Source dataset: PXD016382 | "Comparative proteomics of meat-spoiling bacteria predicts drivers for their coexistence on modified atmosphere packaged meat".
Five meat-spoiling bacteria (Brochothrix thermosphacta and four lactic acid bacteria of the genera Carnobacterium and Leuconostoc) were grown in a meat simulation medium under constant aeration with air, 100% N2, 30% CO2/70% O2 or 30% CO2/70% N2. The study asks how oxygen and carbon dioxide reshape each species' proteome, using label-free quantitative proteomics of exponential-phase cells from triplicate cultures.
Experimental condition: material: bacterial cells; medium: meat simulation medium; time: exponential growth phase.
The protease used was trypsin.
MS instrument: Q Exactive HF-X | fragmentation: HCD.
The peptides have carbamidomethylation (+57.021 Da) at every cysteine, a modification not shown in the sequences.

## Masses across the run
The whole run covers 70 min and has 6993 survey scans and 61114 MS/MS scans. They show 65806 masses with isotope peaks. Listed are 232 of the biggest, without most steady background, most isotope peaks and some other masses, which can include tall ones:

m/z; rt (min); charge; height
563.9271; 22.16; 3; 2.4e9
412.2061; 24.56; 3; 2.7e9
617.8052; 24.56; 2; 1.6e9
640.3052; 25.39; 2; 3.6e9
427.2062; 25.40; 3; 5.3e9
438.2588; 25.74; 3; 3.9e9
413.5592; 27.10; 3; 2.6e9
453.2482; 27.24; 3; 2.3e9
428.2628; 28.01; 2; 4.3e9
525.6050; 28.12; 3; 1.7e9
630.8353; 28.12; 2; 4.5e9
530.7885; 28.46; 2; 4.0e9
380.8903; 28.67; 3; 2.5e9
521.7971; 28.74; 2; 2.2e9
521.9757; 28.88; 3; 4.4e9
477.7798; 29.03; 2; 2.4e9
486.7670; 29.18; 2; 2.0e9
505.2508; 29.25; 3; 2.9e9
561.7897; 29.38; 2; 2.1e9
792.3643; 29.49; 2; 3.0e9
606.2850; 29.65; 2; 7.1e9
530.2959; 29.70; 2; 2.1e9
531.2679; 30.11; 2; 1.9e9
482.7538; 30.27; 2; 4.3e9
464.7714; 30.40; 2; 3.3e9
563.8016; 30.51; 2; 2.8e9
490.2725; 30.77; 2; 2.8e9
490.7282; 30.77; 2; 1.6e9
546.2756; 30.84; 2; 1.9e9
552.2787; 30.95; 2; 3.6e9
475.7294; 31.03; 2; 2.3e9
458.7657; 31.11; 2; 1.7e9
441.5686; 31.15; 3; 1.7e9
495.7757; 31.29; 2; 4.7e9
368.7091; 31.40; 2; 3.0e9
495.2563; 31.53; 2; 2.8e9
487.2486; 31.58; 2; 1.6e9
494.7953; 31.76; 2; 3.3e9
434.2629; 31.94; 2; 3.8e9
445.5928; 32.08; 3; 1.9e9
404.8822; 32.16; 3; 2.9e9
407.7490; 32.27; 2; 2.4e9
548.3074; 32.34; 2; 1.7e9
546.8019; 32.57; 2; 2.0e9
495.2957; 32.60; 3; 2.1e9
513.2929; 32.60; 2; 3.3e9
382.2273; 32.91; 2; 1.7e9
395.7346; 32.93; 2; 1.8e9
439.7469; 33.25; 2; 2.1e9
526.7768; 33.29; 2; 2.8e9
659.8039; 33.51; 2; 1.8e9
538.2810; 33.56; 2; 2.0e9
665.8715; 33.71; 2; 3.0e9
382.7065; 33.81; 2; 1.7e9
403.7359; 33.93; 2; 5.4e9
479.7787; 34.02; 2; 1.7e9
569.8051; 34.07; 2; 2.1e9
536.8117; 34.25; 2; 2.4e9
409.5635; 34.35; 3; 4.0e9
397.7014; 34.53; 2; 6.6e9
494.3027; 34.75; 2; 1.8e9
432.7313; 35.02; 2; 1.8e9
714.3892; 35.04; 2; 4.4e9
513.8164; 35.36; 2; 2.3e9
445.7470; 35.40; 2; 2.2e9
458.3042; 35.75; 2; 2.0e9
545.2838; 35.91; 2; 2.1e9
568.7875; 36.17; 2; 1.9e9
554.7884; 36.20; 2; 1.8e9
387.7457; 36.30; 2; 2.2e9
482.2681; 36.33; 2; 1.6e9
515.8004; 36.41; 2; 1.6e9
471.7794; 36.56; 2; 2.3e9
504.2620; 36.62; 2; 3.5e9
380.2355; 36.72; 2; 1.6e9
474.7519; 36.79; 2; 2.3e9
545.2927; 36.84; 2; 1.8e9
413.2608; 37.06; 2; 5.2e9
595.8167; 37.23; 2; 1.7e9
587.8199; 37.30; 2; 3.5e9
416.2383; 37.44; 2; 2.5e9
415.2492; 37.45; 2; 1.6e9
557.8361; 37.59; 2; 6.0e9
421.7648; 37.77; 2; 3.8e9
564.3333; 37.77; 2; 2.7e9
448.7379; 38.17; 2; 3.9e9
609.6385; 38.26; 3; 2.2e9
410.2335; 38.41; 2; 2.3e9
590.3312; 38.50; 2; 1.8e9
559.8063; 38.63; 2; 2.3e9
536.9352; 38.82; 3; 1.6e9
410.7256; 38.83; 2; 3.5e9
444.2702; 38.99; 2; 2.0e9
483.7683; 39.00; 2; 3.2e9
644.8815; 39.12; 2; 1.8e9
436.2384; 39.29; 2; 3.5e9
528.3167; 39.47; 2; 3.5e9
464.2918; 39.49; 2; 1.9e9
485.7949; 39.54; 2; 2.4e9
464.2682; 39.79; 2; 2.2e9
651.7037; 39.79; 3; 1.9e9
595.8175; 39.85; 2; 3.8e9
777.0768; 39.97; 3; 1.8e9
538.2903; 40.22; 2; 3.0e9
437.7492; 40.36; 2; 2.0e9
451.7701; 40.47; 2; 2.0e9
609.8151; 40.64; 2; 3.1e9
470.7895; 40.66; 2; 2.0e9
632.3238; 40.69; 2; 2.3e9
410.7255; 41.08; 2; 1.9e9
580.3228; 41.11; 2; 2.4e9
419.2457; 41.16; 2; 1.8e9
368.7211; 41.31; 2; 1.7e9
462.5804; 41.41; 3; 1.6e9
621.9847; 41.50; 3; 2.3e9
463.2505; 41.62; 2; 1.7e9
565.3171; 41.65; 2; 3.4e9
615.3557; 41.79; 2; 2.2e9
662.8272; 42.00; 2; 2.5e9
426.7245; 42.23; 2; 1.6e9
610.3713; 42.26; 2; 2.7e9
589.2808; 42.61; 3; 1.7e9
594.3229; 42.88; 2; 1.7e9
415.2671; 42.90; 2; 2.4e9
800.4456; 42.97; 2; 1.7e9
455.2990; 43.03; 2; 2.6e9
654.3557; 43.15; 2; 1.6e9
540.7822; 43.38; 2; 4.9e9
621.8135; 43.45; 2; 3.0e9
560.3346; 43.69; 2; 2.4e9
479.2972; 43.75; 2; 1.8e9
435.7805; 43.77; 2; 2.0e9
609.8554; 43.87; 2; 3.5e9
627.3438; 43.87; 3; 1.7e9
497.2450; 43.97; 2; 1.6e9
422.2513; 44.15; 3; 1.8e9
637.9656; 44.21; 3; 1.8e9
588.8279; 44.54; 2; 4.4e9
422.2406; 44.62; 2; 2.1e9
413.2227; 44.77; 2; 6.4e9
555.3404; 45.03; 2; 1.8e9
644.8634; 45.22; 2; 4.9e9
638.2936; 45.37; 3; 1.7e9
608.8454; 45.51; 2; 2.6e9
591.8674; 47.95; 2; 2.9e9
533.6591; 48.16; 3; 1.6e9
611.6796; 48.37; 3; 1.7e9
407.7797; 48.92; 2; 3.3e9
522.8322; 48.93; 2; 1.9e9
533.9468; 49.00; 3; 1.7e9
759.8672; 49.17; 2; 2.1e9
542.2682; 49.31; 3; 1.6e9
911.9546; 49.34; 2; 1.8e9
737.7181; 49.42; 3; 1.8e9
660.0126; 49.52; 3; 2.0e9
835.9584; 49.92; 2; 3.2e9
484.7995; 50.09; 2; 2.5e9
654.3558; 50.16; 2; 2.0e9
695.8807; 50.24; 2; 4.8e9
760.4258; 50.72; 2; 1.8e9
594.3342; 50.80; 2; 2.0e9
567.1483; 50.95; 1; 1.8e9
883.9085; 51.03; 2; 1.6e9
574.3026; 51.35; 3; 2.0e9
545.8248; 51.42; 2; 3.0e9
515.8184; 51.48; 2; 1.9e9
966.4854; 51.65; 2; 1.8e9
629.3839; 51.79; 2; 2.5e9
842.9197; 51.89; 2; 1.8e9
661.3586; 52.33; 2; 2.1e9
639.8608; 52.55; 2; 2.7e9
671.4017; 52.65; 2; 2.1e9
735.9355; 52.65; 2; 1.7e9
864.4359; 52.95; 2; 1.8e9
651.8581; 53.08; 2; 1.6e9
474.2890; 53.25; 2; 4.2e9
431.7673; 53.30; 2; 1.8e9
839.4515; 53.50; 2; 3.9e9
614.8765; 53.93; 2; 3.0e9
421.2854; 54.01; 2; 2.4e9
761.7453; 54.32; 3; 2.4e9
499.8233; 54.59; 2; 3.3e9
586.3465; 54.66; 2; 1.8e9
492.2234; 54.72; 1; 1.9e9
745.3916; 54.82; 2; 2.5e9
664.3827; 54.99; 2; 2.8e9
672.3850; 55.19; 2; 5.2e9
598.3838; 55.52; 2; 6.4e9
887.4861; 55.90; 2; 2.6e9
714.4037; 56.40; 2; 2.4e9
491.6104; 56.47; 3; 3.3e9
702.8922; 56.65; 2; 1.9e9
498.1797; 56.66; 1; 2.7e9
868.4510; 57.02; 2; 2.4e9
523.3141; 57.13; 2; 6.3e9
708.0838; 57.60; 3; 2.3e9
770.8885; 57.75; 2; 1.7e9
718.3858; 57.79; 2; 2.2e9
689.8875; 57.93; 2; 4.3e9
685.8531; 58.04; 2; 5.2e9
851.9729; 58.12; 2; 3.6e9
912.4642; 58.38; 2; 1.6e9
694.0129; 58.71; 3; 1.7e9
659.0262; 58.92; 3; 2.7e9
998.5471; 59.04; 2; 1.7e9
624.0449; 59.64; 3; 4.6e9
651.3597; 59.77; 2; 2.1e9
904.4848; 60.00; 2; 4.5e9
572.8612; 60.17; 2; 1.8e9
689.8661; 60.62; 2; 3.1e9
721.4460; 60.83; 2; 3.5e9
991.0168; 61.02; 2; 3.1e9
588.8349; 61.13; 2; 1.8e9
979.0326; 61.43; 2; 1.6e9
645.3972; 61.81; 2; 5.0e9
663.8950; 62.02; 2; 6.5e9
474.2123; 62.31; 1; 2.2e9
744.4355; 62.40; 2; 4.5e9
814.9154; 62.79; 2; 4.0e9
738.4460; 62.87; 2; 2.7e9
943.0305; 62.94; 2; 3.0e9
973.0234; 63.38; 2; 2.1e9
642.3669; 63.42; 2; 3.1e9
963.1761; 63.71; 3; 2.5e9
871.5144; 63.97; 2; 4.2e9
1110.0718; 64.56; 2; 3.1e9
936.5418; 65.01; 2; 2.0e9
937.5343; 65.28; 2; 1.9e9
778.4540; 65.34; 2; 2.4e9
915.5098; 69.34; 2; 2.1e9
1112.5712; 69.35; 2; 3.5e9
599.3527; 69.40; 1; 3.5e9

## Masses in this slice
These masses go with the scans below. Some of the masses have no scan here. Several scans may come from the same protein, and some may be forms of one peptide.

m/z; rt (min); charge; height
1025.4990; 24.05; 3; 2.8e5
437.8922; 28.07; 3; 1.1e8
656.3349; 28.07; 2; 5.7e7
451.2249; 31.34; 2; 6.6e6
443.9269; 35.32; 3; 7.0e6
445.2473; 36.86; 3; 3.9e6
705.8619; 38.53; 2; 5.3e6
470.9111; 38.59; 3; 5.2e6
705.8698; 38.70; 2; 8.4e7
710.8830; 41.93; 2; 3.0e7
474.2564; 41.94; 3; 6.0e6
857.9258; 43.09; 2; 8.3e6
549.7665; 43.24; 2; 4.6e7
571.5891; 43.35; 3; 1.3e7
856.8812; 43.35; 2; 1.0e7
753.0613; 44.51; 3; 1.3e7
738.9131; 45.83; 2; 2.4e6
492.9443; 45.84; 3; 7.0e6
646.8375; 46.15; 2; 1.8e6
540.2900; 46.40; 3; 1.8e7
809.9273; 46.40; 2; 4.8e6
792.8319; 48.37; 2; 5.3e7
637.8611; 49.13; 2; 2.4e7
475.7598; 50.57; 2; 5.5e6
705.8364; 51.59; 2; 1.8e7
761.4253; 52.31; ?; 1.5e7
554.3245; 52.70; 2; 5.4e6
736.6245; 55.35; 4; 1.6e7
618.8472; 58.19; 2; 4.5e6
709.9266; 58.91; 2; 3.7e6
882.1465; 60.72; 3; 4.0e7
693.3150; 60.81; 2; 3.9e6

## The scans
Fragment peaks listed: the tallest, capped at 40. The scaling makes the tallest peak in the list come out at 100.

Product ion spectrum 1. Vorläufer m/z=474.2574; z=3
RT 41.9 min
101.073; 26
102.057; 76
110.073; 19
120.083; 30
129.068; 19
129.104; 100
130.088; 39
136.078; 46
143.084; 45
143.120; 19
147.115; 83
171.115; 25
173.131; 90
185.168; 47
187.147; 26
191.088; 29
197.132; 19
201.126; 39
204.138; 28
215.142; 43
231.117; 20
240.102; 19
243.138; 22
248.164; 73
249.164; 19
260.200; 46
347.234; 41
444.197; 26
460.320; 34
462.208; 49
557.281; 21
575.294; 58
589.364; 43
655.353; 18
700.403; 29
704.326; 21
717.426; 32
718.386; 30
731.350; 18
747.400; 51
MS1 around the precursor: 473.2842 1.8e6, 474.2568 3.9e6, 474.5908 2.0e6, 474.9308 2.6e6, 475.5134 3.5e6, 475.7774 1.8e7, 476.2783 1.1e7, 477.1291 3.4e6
First choice: KMDSLEQELVTK
Confidence: 0.99
Ions assigned:
ion	m/z
y1-H2O	129.104
y1	147.115
E immonium	102.057
y2	248.164
b5	575.294
b4	462.208
y5	589.364
y3	347.234
y1-NH3	130.088
y4	460.320
y6	717.426
y6-NH3	700.403
Q immonium	101.073
b4-H2O	444.197
b5-H2O	557.281

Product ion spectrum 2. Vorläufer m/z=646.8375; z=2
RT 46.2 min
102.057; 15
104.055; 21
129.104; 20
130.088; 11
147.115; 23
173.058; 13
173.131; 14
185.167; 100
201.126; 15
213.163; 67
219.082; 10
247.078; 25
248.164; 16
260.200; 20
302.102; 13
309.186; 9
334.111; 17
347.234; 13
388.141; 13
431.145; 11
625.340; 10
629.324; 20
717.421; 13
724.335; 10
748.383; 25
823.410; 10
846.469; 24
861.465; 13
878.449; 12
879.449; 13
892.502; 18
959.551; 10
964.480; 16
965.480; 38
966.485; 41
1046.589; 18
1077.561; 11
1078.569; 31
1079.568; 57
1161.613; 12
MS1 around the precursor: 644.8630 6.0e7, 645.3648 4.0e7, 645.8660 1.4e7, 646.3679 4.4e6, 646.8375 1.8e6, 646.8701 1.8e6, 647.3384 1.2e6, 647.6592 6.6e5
Against scan 1, the neutral mass is about 128.09 Da lighter. The peaks in common include scan 1's y1, y2, y3 and y6. Moved by the same mass: scan 1's b4 to 334.111 (b3 here).
First choice: MDSLEQELVTK
Confidence: 0.90
Ions assigned:
ion	m/z
b2	247.078
y7	846.469
y1	147.115
M immonium	104.055
y1-H2O	129.104
y9	1046.589
b3	334.111
y2	248.164
E immonium	102.057
y6	717.421
y3	347.234
y10	1161.613
y1-NH3	130.088
a2	219.082
y8	959.551

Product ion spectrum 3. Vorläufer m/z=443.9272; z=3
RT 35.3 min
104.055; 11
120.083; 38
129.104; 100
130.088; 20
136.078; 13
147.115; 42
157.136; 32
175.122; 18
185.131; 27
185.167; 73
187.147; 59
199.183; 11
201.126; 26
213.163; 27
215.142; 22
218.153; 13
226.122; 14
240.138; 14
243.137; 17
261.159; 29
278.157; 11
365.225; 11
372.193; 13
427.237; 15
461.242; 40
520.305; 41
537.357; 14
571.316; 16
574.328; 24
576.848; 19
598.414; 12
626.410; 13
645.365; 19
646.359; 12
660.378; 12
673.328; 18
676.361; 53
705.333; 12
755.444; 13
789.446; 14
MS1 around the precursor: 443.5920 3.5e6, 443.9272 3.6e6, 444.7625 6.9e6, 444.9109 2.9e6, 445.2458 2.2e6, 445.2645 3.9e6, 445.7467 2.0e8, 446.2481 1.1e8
First choice: LAEKEIALAENK at M+1
Confidence: 0.99
Ions assigned:
ion	m/z
y1-H2O	129.104
y1	147.115
y4	461.242
a2	157.136
y2	261.159
b2	185.131
y5	574.328
y1-NH3	130.088
y6	645.365
b5	571.316
b7	755.444
y3-H2O	372.193

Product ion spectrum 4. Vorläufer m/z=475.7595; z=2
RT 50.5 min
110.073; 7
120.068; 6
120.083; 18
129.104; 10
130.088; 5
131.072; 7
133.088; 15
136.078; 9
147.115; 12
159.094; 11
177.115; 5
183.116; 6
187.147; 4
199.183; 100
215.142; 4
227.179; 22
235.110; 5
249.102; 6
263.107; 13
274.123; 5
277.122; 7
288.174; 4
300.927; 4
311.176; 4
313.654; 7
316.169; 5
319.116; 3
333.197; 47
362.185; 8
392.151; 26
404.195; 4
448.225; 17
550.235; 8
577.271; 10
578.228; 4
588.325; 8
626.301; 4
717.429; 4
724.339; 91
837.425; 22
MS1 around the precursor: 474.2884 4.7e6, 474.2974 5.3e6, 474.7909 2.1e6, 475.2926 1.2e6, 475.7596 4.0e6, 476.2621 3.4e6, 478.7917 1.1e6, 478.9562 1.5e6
First choice: IIFEDWK
Confidence: 0.99
Ions assigned:
ion	m/z
a2	199.183
y5	724.339
y2	333.197
FED internal	392.151
b2	227.179
y6	837.425
F immonium	120.083
y3	448.225
y1	147.115
W immonium	159.094
y1-H2O	129.104
y4	577.271
FE internal	277.122
y2-NH3	316.169
y1-NH3	130.088

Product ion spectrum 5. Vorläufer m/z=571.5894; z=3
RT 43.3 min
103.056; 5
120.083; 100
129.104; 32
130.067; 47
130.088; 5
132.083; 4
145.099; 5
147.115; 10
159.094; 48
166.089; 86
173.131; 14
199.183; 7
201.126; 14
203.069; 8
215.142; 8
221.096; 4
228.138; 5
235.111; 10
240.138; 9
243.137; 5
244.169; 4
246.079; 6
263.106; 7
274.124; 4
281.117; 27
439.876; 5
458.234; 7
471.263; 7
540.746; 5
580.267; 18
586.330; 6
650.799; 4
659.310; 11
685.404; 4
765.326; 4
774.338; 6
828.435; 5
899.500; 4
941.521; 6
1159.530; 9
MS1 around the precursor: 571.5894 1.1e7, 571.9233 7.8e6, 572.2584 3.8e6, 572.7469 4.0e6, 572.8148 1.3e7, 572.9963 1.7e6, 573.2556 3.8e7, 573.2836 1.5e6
First choice: KEAEKVEDDDWSDF
Confidence: 0.90
Ions assigned:
ion	m/z
F immonium	120.083
y1	166.089
W immonium	159.094
y2	281.117
b10 2+	580.267
b10	1159.530
b2-H2O	240.138
SD internal	203.069
y2-H2O	263.106
b4	458.234
b5	586.330
b13 2+	774.338
b6	685.404
WS internal	274.124

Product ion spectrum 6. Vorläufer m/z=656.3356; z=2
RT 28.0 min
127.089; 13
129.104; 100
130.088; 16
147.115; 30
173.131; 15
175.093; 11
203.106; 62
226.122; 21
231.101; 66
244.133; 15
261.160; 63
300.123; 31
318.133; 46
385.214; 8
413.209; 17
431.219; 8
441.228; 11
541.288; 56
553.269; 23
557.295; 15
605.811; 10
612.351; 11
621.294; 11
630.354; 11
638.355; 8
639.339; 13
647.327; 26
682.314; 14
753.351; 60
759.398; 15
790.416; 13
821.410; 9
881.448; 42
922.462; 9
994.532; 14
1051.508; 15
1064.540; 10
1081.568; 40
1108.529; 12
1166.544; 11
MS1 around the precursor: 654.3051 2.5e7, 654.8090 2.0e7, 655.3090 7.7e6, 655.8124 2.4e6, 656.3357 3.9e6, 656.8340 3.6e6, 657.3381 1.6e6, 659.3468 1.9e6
First choice: TESLKAEYENK
Confidence: 0.99
Ions assigned:
ion	m/z
y1-H2O	129.104
b2	231.101
y2	261.160
a2	203.106
y6	753.351
y9 2+	541.288
b3	318.133
y7	881.448
y9	1081.568
b3-H2O	300.123
y1	147.115
precursor-H2O 2+	647.327
y4	553.269
b4-H2O	413.209
y1-NH3	130.088
b9	1051.508
y2-NH3	244.133
b7	759.398
y8	994.532
y5	682.314
y7 2+	441.228
b6	630.354
y9-NH3	1064.540
y10 2+	605.811
b8	922.462
b4	431.219

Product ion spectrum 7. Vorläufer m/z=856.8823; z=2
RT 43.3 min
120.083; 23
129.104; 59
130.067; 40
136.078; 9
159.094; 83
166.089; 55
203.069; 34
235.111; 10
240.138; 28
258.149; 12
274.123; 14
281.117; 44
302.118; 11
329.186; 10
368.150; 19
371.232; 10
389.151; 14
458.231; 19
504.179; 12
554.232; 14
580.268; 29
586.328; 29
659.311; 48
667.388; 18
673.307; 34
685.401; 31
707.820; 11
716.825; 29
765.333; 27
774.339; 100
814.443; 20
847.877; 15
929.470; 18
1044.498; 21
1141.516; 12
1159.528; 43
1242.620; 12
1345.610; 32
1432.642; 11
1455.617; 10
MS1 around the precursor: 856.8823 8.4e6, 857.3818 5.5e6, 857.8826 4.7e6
The same neutral mass as scan 5, in a different charge state and at about the same time. The peaks in common include scan 5's b4, b5, b6, b10, b10 2+, b13 2+, y1 and y2.
First choice: KEAEKVEDDDWSDF
Confidence: 0.99
Ions assigned:
ion	m/z
b13 2+	774.339
W immonium	159.094
y1	166.089
y2	281.117
b10	1159.528
b11 2+	673.307
SD internal	203.069
b11	1345.610
b6	685.401
b10 2+	580.268
b5	586.328
b12 2+	716.825
b2-H2O	240.138
b13-H2O 2+	765.333
F immonium	120.083
b9	1044.498
b7	814.443
b4	458.231
y3	368.150
b8	929.470
b6-H2O	667.388
precursor-H2O 2+	847.877
DWS internal	389.151
y4	554.232
WS internal	274.123
b10-H2O	1141.516
b2	258.149
DDWS internal	504.179
DW internal	302.118
b12-H2O 2+	707.820
b12	1432.642
b3	329.186
y12	1455.617

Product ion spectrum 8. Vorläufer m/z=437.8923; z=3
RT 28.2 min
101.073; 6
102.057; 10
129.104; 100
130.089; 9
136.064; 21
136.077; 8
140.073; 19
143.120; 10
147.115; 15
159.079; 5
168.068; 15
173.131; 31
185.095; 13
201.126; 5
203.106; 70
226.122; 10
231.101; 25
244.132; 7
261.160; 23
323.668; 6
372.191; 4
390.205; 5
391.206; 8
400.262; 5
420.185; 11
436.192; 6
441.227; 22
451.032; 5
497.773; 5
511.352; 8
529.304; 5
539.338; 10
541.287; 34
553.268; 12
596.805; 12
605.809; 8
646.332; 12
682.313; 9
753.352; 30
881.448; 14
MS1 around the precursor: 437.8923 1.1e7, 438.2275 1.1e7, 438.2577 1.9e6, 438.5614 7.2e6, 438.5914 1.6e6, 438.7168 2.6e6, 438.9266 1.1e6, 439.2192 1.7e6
Same neutral mass as scan 6, at another charge and at about the same time. The peaks in common include that scan's y2, y4, y5, y6, y7, y7 2+, y9 2+ and y10 2+.
First choice: TESLKAEYENK
Confidence: 0.99
Ions assigned:
ion	m/z
y1-H2O	129.104
a2	203.106
y9 2+	541.287
SL-CO internal	173.131
y6	753.352
b2	231.101
y2	261.160
y7 2+	441.227
y1	147.115
y7	881.448
y4	553.268
y10-H2O 2+	596.805
E immonium	102.057
y5	682.313
y1-NH3	130.089
Y immonium	136.077
y10 2+	605.809
y2-NH3	244.132
y8 2+	497.773
y3	390.205
SL internal	201.126
SLKA internal	400.262
y3-H2O	372.191

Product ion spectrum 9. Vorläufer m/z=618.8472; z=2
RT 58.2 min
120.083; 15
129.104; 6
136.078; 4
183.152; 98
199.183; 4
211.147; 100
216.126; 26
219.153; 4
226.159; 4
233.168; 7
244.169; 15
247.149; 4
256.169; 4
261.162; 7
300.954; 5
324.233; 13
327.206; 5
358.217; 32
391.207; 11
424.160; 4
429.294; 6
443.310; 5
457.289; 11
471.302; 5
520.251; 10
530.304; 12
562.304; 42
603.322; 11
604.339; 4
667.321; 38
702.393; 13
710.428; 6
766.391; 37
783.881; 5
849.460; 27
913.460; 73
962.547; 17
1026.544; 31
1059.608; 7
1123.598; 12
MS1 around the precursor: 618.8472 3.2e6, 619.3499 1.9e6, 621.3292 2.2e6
First choice: IPLFVFEM(+15.99)PK
Confidence: 0.99
Ions assigned:
ion	m/z
b2	211.147
a2	183.152
y7	913.460
y9 2+	562.304
y5	667.321
y6	766.391
PLF internal	358.217
y8	1026.544
y7-CH4SO	849.460
y8-CH4SO	962.547
F immonium	120.083
y2	244.169
y6-CH4SO	702.393
b3	324.233
y9-CH4SO 2+	530.304
y9	1123.598
y3	391.207
y5-CH4SO	603.322
PLFV internal	457.289
y4	520.251
LF internal	261.162
LF-CO internal	233.168
y9-CH4SO	1059.608
y1-H2O	129.104
b4	471.302
y3-CH4SO	327.206
a4	443.310
FV-CO internal	219.153
FV internal	247.149
FEM(+15.99) internal	424.160
y2-H2O	226.159

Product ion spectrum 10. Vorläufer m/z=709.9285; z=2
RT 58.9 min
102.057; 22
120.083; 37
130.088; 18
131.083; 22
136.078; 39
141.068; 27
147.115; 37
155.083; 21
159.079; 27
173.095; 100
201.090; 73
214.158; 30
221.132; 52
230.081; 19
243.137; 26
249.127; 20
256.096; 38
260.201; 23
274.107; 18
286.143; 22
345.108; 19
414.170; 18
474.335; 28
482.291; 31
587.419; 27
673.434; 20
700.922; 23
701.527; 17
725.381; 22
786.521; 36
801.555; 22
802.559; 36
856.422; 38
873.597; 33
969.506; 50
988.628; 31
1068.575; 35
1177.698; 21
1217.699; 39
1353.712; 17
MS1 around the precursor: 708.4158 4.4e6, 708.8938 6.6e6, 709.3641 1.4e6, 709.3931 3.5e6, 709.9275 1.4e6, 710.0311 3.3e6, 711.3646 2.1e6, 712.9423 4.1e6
First choice: QIDYIIVLGSGIK
Confidence: 0.90
Ions assigned:
ion	m/z
Y immonium	136.078
y1	147.115
y8	786.521
a2	214.158
y2	260.201
precursor-H2O 2+	700.922
y11	1177.698
y7	673.434
y1-NH3	130.088
Likely co-fragmented peptide: GTDSAIEVADVVLMQDHLGR (3+, m/z 709.37): b2 159.079, b3 274.107, y4 482.291, y6 725.381, y7 856.422, y8 969.506, y9 1068.575, y12 1353.712

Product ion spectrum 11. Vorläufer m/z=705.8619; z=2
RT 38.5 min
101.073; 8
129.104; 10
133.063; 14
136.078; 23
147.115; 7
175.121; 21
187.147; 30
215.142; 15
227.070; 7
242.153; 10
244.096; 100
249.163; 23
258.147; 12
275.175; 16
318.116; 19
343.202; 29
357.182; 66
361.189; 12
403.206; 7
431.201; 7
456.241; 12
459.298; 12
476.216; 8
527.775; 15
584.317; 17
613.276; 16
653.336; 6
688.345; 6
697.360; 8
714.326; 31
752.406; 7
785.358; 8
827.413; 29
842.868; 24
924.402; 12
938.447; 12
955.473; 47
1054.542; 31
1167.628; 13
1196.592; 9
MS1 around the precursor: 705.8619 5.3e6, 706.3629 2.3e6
First choice: DQLVQLTHDADR
Confidence: 0.99
Ions assigned:
ion	m/z
b2	244.096
b3	357.182
y8	955.473
y6	714.326
y9	1054.542
LT-CO internal	187.147
QLT internal	343.202
y7	827.413
y1	175.121
y10 2+	584.317
y5	613.276
y9 2+	527.775
LT internal	215.142
y10	1167.628
y3	361.189
y8-NH3	938.447
QL internal	242.153
Q immonium	101.073
y4	476.216
b2-NH3	227.070

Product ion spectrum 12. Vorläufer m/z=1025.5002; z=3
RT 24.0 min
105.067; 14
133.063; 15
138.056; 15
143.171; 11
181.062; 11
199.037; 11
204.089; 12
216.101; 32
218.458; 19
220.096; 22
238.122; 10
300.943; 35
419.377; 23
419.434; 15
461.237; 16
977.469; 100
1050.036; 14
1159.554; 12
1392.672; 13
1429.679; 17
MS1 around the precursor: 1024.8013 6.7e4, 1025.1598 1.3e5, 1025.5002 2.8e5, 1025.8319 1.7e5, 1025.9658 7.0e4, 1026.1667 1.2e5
First choice: unidentified

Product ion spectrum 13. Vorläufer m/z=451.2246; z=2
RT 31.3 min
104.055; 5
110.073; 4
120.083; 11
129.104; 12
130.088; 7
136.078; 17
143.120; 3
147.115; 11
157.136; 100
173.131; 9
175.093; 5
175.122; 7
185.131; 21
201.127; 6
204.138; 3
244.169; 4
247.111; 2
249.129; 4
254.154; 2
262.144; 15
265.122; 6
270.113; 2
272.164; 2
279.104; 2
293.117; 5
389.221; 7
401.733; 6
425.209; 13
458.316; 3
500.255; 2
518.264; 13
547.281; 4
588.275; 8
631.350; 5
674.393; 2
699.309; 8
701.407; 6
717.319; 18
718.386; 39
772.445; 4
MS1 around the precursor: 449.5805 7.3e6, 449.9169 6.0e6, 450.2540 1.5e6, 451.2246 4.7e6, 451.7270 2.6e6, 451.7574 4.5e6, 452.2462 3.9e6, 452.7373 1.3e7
First choice: AIEYYDK
Confidence: 0.99
Ions assigned:
ion	m/z
a2	157.136
b2	185.131
y5	717.319
Y immonium	136.078
y2	262.144
y3	425.209
y1-H2O	129.104
y1	147.115
y4	588.275
y5-H2O	699.309
y1-NH3	130.088
EY-CO internal	265.122
EY internal	293.117
YD internal	279.104
Likely co-fragmented peptide: AISIEGNAK (2+, m/z 451.76): b3 272.164, y4 389.221, y5 518.264, y6 631.350, y7 718.386

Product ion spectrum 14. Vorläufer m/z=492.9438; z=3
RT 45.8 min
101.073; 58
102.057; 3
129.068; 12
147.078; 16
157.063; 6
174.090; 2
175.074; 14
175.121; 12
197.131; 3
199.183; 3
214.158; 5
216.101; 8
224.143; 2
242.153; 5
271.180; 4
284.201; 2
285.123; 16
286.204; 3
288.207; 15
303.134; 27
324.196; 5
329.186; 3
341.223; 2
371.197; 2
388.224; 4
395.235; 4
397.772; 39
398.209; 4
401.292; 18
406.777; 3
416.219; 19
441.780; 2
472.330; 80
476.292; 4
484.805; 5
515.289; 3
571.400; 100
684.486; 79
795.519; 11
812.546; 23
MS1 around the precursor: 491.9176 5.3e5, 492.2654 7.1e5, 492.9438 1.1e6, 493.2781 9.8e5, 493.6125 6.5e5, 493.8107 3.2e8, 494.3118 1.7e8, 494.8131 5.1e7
First choice: ILFSTNNYHVLR
Confidence: 0.60
Ions assigned:
ion	m/z
y2	288.207
y1	175.121
y2-NH3	271.180
a2	199.183

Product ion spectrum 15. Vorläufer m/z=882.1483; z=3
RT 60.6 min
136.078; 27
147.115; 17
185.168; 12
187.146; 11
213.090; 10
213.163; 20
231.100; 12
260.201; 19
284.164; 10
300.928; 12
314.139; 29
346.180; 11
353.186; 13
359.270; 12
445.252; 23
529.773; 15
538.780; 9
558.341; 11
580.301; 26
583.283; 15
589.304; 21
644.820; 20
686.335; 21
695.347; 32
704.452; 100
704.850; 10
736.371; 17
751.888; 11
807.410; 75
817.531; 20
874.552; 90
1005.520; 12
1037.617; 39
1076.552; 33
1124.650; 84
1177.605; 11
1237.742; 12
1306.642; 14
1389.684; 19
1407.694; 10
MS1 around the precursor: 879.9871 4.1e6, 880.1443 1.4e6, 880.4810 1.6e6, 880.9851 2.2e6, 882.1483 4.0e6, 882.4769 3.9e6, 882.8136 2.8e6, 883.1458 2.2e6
First choice: DLIHQEAPTATETISYGIPTFVLK
Confidence: 0.99
Ions assigned:
ion	m/z
y8	874.552
y10	1124.650
b7	807.410
y9	1037.617
b10	1076.552
b13-H2O 2+	695.347
Y immonium	136.078
b11-H2O 2+	580.301
PTFV internal	445.252
b11 2+	589.304
VL internal	213.163
y7	817.531
b12-H2O 2+	644.820
y2	260.201
b13-H2O	1389.684
b6	736.371
y1	147.115
b10-H2O 2+	529.773
b12	1306.642
VL-CO internal	185.168
TE internal	231.100
b9	1005.520
y3	359.270
y11	1237.742
b11	1177.605
PTF internal	346.180
b14-H2O 2+	751.888
TE-H2O internal	213.090
b13	1407.694
b10 2+	538.780

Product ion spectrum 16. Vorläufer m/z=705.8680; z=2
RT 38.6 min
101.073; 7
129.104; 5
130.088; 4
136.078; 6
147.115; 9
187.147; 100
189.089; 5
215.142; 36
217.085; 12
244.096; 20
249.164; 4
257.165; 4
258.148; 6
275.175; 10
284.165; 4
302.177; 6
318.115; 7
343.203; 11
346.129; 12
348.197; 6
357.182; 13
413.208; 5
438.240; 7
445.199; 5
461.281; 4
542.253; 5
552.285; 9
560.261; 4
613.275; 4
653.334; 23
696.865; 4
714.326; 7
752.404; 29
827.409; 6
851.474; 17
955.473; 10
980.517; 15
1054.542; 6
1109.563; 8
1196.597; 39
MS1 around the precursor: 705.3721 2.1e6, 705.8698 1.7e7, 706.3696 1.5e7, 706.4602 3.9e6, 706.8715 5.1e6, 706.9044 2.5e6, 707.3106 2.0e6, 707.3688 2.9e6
Same precursor as scan 11 and at about the same time. Shared peaks include that scan's b2, b3, y5, y6, y7, y8 and y9.
First choice: DQLVQLTHDADR
Confidence: 0.90
Ions assigned:
ion	m/z
b2	244.096
b3	357.182
y8	955.473
b10-H2O 2+	552.285
Q immonium	101.073
y6	714.326
b4-H2O	438.240
y9	1054.542
y7	827.409
y5	613.275

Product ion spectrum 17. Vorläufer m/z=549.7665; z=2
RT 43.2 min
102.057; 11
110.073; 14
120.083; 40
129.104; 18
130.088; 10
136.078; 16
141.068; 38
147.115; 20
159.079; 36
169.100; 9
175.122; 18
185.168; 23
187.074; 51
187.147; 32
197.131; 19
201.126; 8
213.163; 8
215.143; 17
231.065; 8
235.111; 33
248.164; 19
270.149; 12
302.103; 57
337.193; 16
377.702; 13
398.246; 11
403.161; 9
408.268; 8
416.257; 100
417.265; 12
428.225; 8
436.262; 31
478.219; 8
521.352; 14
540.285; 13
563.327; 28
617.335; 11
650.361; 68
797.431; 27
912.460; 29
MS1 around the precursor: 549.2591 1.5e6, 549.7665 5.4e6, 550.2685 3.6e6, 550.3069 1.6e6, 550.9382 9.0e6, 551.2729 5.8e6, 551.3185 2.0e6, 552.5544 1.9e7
First choice: ADDFSFPATK
Confidence: 0.99
Ions assigned:
ion	m/z
y4	416.257
y6	650.361
b3	302.103
b2	187.074
F immonium	120.083
a2	159.079
FS internal	235.111
y8	912.460
y5	563.327
y7	797.431
y1	147.115
y2	248.164
y1-H2O	129.104
PAT internal	270.149
y4-H2O	398.246
y1-NH3	130.088
PA internal	169.100
DD internal	231.065

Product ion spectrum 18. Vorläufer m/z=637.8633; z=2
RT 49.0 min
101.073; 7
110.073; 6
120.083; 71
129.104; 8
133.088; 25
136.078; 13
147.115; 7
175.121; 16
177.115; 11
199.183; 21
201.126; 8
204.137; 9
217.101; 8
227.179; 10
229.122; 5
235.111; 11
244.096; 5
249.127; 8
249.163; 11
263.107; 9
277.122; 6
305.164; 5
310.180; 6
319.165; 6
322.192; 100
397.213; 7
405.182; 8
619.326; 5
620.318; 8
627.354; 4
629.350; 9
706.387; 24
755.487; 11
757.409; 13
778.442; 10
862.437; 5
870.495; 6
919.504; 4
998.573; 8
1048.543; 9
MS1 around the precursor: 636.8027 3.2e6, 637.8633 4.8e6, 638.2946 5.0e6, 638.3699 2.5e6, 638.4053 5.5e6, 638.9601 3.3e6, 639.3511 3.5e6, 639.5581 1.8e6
First choice: LLENVPLADYK
Confidence: 0.99
Ions assigned:
ion	m/z
y6	706.387
a2	199.183
Y immonium	136.078
b2	227.179
precursor-NH3 2+	629.350
y9	1048.543
y1-H2O	129.104
y1	147.115
PLAD internal	397.213
y2	310.180
y8	919.504

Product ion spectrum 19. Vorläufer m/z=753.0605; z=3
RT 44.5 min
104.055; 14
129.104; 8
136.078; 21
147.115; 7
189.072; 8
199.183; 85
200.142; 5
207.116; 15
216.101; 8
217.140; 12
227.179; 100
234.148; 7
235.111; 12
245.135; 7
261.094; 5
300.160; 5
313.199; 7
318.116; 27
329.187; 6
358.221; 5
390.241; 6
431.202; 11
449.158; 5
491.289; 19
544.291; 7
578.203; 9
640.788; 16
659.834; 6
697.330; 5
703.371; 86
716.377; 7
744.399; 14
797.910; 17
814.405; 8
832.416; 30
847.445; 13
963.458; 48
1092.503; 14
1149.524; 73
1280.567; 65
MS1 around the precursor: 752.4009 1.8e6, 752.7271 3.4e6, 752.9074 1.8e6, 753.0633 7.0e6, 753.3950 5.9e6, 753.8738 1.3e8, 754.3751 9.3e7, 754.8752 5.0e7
First choice: YATNLVYLTNCAKPGQVESK at M+1
Confidence: 0.85
Ions assigned:
ion	m/z
Y immonium	136.078
y14 2+	797.910
a2	207.116
y7	744.399
y15 2+	847.445
b2	235.111
y1-H2O	129.104
y2	234.148
y1	147.115
y13 2+	716.377
y12 2+	659.834

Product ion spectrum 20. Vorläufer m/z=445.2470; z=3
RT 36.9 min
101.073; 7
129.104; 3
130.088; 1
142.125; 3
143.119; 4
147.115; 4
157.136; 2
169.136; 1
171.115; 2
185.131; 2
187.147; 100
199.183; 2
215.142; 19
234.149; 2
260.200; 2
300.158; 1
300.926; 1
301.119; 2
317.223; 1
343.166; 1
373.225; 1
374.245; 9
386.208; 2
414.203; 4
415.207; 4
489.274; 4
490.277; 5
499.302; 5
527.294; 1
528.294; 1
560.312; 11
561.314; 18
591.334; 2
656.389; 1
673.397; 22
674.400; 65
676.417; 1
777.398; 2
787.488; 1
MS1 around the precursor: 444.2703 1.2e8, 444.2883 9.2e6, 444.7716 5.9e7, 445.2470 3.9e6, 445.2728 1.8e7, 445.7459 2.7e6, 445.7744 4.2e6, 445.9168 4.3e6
First choice: unassigned

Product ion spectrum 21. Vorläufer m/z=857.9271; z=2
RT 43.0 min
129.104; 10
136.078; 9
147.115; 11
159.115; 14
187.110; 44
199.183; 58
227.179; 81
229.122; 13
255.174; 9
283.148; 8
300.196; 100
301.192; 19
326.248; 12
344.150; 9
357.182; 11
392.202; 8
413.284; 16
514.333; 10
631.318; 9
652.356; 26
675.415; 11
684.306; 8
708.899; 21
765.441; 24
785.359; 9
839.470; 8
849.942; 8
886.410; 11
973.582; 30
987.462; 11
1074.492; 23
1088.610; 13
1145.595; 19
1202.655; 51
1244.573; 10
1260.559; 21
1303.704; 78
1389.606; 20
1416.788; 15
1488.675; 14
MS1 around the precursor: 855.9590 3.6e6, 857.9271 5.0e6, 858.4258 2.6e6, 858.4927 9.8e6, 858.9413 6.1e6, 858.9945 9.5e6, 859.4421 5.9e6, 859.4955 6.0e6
First choice: ILVEDASTTTYENMK
Confidence: 0.99
Ions assigned:
ion	m/z
b2	227.179
a2	199.183
y9	1074.492
y11	1260.559
y12	1389.606
y13	1488.675
b3	326.248
y7	886.410
y8	987.462
y1	147.115
y1-H2O	129.104
y6	785.359
VED internal	344.150
Y immonium	136.078
y3	392.202
y5	684.306

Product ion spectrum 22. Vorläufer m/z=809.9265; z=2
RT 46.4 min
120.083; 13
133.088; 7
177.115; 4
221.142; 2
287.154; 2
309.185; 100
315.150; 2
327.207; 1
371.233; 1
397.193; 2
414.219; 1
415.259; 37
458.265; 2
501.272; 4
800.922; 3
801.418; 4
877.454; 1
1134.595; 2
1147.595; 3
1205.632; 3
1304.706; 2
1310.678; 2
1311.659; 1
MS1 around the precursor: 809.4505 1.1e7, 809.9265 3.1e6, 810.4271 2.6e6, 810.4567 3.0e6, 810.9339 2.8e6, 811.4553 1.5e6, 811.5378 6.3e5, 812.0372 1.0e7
First choice: QWVAGTVMALDKDGK
Confidence: 0.90
Ions assigned:
ion	m/z
precursor-NH3 2+	801.418
precursor-H2O 2+	800.922
y12	1205.632
b2	315.150
a2	287.154
y11	1134.595
y13	1304.706
b3-NH3	397.193
b3	414.219
y8	877.454

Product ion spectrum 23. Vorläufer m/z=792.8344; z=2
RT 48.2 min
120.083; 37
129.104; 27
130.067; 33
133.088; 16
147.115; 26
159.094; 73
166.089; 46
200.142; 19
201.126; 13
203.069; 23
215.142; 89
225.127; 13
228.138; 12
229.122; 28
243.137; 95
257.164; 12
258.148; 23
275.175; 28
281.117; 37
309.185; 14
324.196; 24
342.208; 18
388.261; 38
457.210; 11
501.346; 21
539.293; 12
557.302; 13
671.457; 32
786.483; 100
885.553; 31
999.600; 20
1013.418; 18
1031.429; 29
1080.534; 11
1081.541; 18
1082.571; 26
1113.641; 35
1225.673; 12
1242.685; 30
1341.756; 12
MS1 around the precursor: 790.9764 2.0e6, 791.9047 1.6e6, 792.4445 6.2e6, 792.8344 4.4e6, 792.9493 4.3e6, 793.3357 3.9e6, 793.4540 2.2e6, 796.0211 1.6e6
Relative to scan 5, this peptide measures about 128.09 Da lighter. Shared peaks include scan 5's y1 and y2. Shifted by that mass: that scan's b6 to 557.302 (b5 here), b10 to 1031.429 (b9 here).
First choice: EAEKVEDDDWSDF
Confidence: 0.90
Ions assigned:
ion	m/z
W immonium	159.094
y1	166.089
F immonium	120.083
y2	281.117
b9	1031.429
b9-H2O	1013.418
b5	557.302
b5-H2O	539.293

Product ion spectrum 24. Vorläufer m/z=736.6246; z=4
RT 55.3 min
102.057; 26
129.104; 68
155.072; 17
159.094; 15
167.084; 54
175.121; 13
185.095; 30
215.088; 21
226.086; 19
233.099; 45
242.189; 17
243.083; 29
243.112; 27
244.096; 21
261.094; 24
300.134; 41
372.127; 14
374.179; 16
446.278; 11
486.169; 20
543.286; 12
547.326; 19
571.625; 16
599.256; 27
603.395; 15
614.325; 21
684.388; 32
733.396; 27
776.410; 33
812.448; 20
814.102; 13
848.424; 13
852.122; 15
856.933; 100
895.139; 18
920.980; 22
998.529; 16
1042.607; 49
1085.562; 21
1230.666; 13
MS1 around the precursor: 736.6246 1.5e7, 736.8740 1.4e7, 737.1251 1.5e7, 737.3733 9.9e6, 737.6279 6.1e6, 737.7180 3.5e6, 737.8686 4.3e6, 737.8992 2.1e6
First choice: EMENLEMLLKPSESNLSWQHTSALR
Confidence: 0.99
Ions assigned:
ion	m/z
y15 2+	856.933
PS-H2O internal	167.084
a2	233.099
y20 3+	776.410
y6	684.388
PS internal	185.095
b2-H2O	243.083
y19 3+	733.396
b5-H2O	599.256
a1	102.057
b2	261.094
y16 2+	920.980
y9	1085.562
EN internal	244.096
y16 3+	614.325
b4-H2O	486.169
y7	812.448
y5	547.326
EN-H2O internal	226.086
y23 3+	895.139
LK internal	242.189
LEM internal	374.179
y8	998.529
y15 3+	571.625
W immonium	159.094
y22 3+	852.122
b3-H2O	372.127
y1	175.121
y21 3+	814.102
y15-NH3 2+	848.424
y9 2+	543.286
y4	446.278

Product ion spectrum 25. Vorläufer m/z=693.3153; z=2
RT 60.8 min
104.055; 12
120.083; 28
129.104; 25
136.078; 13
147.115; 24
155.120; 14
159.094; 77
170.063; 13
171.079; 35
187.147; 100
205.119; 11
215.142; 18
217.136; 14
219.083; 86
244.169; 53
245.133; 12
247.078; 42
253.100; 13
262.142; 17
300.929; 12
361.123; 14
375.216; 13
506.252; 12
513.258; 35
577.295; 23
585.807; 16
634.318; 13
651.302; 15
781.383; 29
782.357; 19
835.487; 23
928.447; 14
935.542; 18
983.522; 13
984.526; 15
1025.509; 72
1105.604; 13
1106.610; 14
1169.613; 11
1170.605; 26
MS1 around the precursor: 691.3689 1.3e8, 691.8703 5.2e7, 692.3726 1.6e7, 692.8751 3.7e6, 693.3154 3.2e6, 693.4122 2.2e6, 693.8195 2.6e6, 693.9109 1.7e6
First choice: DMNPFFQMMPK
Confidence: 0.99
Ions assigned:
ion	m/z
a2	219.083
y8	1025.509
y2	244.169
b2	247.078
y8 2+	513.258
y6	781.383
F immonium	120.083
y1-H2O	129.104
y1	147.115
PFFQM internal	651.302
PF-CO internal	217.136
b3	361.123
y7	928.447
y5	634.318
y4	506.252
M immonium	104.055
PF internal	245.133

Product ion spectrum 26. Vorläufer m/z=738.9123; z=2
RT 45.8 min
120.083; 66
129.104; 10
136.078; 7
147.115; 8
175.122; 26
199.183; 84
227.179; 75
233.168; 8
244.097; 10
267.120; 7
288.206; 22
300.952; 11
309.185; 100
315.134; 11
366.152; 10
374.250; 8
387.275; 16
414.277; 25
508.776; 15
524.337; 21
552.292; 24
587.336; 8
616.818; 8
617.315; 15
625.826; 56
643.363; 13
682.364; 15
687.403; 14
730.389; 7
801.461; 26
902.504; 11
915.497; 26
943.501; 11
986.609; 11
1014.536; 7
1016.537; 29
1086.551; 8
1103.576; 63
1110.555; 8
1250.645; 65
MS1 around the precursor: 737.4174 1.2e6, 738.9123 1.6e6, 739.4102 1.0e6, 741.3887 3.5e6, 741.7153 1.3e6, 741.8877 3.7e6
First choice: ILFSTNNYHVLR
Confidence: 0.99
Ions assigned:
ion	m/z
a2	199.183
b2	227.179
F immonium	120.083
y10	1250.645
y9	1103.576
y10 2+	625.826
y8	1016.537
y1	175.122
y7	915.497
y9 2+	552.292
y2	288.206
y4	524.337
y3	387.275
y11 2+	682.364
y8 2+	508.776
y10-NH3 2+	617.315
y5	687.403
y9-NH3	1086.551
y10-H2O 2+	616.818
b3	374.250
precursor-NH3 2+	730.389
Y immonium	136.078

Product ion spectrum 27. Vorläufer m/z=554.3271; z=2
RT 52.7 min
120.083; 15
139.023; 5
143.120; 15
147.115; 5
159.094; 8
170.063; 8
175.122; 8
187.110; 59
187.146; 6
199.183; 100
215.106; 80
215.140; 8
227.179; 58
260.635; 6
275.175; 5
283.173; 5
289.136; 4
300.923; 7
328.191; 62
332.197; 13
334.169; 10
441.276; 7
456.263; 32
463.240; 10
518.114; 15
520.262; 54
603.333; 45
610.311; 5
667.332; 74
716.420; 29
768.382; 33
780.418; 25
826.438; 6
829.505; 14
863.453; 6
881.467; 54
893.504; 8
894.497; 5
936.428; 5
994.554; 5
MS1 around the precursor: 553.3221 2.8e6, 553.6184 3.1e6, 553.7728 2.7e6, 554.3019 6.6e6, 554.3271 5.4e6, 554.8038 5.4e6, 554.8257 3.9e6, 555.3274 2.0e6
First choice: IILTGFMGAGK
Confidence: 0.90
Ions assigned:
ion	m/z
a2	199.183
y7	667.332
y2-NH3	187.110
b2	227.179
y9	881.467
y8	768.382
F immonium	120.083
y4	332.197
y7 2+	334.169
y5	463.240
LT internal	215.140
y9-H2O	863.453
LT-CO internal	187.146
y6	610.311
y10	994.554
y1	147.115
y3	275.175
Likely co-fragmented peptide: DVLLFPTM(+15.99)R (2+, m/z 554.31): y1 175.122, b2 215.106, b3 328.191, b4 441.276, y4 520.262, y6 780.418, y7 893.504

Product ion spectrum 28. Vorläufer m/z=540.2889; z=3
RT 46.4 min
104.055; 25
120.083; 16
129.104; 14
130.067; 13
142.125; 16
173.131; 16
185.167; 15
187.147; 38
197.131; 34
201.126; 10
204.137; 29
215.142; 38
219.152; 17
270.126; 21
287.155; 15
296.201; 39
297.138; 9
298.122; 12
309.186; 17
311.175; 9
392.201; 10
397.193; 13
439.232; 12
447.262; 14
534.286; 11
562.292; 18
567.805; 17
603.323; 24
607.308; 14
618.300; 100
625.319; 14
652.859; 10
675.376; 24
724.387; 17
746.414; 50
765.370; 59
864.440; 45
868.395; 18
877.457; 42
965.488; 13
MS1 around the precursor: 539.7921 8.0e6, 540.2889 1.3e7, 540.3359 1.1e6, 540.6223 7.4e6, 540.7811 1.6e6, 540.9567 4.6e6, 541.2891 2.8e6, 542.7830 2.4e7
First choice: QWVAGTVMALDKDGK
Confidence: 0.99
Ions assigned:
ion	m/z
y7	746.414
y8	877.457
y2	204.137
M immonium	104.055
y6	675.376
y12 2+	603.323
y5	562.292
y11 2+	567.805
b7-H2O	724.387
a2	287.155
b6-H2O	625.319
y4	447.262
y1-H2O	129.104
b3-NH3	397.193
b2-NH3	298.122
y8 2+	439.232
precursor-H2O 3+	534.286
y13 2+	652.859
b2-H2O	297.138
Likely co-fragmented peptide: LTVFPENMK (2+, m/z 539.79): b2 215.142, y3 392.201, y5 618.300, y6 765.370, y7 864.440, y8 965.488

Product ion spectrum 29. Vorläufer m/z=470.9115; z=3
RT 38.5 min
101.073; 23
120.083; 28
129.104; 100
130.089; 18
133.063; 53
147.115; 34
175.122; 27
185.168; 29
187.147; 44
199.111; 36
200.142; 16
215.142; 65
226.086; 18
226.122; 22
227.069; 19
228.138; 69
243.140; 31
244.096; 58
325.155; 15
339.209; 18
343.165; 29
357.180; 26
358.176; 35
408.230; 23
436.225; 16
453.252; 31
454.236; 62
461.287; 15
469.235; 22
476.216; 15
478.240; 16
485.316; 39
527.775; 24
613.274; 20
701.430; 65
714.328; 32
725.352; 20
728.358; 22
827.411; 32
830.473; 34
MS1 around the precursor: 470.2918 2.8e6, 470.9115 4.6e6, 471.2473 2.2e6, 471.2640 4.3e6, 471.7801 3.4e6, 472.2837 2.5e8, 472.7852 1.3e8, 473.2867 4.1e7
The same neutral mass as scan 11, at another charge and at about the same time. Shared peaks include scan 11's b2, b3, y1, y4, y5, y6, y7 and y9 2+.
First choice: DQLVQLTHDADR
Confidence: 0.99
Ions assigned:
ion	m/z
b2	244.096
y6	714.328
y7	827.411
y1	175.122
b3	357.180
y9 2+	527.775
Q immonium	101.073
y8-H2O 2+	469.235
y5	613.274
b2-NH3	227.069
b2-H2O	226.086
y8 2+	478.240
y4	476.216

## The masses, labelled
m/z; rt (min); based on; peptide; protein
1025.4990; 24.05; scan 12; unassigned; -
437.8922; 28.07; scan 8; TESLKAEYENK; Lipopolysaccharide assembly protein A domain-containing protein (A0A7Z8CY34)
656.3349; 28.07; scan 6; TESLKAEYENK; Lipopolysaccharide assembly protein A domain-containing protein (A0A7Z8CY34)
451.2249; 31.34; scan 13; AIEYYDK; DUF218 domain-containing protein (A0A7Z8G569)
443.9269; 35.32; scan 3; LAEKEIALAENK at M+1; a variant or close relative of Lipopolysaccharide assembly protein A domain-containing protein (A0A7Z8CY34)
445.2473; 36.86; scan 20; unassigned; -
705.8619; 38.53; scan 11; DQLVQLTHDADR; kup
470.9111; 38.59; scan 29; DQLVQLTHDADR; kup
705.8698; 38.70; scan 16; DQLVQLTHDADR; kup
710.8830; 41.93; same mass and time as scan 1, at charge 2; KMDSLEQELVTK; Lipopolysaccharide assembly protein A domain-containing protein (A0A7Z8CY34)
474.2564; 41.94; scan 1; KMDSLEQELVTK; Lipopolysaccharide assembly protein A domain-containing protein (A0A7Z8CY34)
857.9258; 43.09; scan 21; ILVEDASTTTYENMK; DUF218 domain-containing protein (A0A7Z8G569)
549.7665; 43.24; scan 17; ADDFSFPATK; Nudix hydrolase domain-containing protein (A0A4R9CIV7)
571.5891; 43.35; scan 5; KEAEKVEDDDWSDF; PspC domain-containing protein (A0AAW8R9N2)
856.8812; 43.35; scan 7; KEAEKVEDDDWSDF; PspC domain-containing protein (A0AAW8R9N2)
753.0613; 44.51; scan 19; YATNLVYLTNCAKPGQVESK at M+1; kup
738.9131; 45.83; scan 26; ILFSTNNYHVLR; DUF218 domain-containing protein (A0A7Z8G569)
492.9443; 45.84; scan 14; ILFSTNNYHVLR (uncertain); DUF218 domain-containing protein (A0A7Z8G569), if the peptide is right
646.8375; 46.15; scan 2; MDSLEQELVTK; Lipopolysaccharide assembly protein A domain-containing protein (A0A7Z8CY34)
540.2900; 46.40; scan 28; QWVAGTVMALDKDGK; Nudix hydrolase domain-containing protein (A0A4R9CIV7)
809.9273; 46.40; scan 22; QWVAGTVMALDKDGK; Nudix hydrolase domain-containing protein (A0A4R9CIV7)
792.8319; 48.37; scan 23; EAEKVEDDDWSDF; PspC domain-containing protein (A0AAW8R9N2)
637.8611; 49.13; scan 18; LLENVPLADYK; kup
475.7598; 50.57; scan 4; IIFEDWK; DUF218 domain-containing protein (A0A7Z8G569)
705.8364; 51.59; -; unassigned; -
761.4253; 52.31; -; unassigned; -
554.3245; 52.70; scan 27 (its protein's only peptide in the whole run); IILTGFMGAGK; aroK (rests on one peptide)
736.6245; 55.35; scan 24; EMENLEMLLKPSESNLSWQHTSALR; Nudix hydrolase domain-containing protein (A0A4R9CIV7)
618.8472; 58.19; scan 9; IPLFVFEM(+15.99)PK; Nudix hydrolase domain-containing protein (A0A4R9CIV7)
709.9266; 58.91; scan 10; QIDYIIVLGSGIK; DUF218 domain-containing protein (A0A7Z8G569)
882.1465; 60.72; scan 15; DLIHQEAPTATETISYGIPTFVLK; YdhG-like domain-containing protein (A0A7Z8CZT5)
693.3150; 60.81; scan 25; DMNPFFQMMPK; kup

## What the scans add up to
- Scans 1, 2, 3, 6 and 8: 4 peptides of Lipopolysaccharide assembly protein A domain-containing protein (CKN69_07545, A0A7Z8CY34) or of its close relatives.
- Scans 4, 10, 13, 21 and 26: 5 peptides of DUF218 domain-containing protein (CKN69_01790, A0A7Z8G569). These scans cover residues 165-177, 192-198, 236-250, 255-261 and 269-280 of its 341 residues. Scan 14 may belong here too.
- Scans 5, 7 and 23: 2 peptides of PspC domain-containing protein (MX635_08160, A0AAW8R9N2). These scans cover residues 93-106 of its 106 residues.
- Scans 9, 17, 22, 24 and 28: 4 peptides of Nudix hydrolase domain-containing protein (CKN69_05270, A0A4R9CIV7). These scans cover residues 5-19, 31-40 and 81-115 of its 129 residues.
- Scans 11, 16, 18, 19, 25 and 29: 4 peptides of Probable potassium transport system protein Kup (kup, A0AAW8RI93). These scans cover residues 288-298, 463-485 and 488-507 of its 669 residues.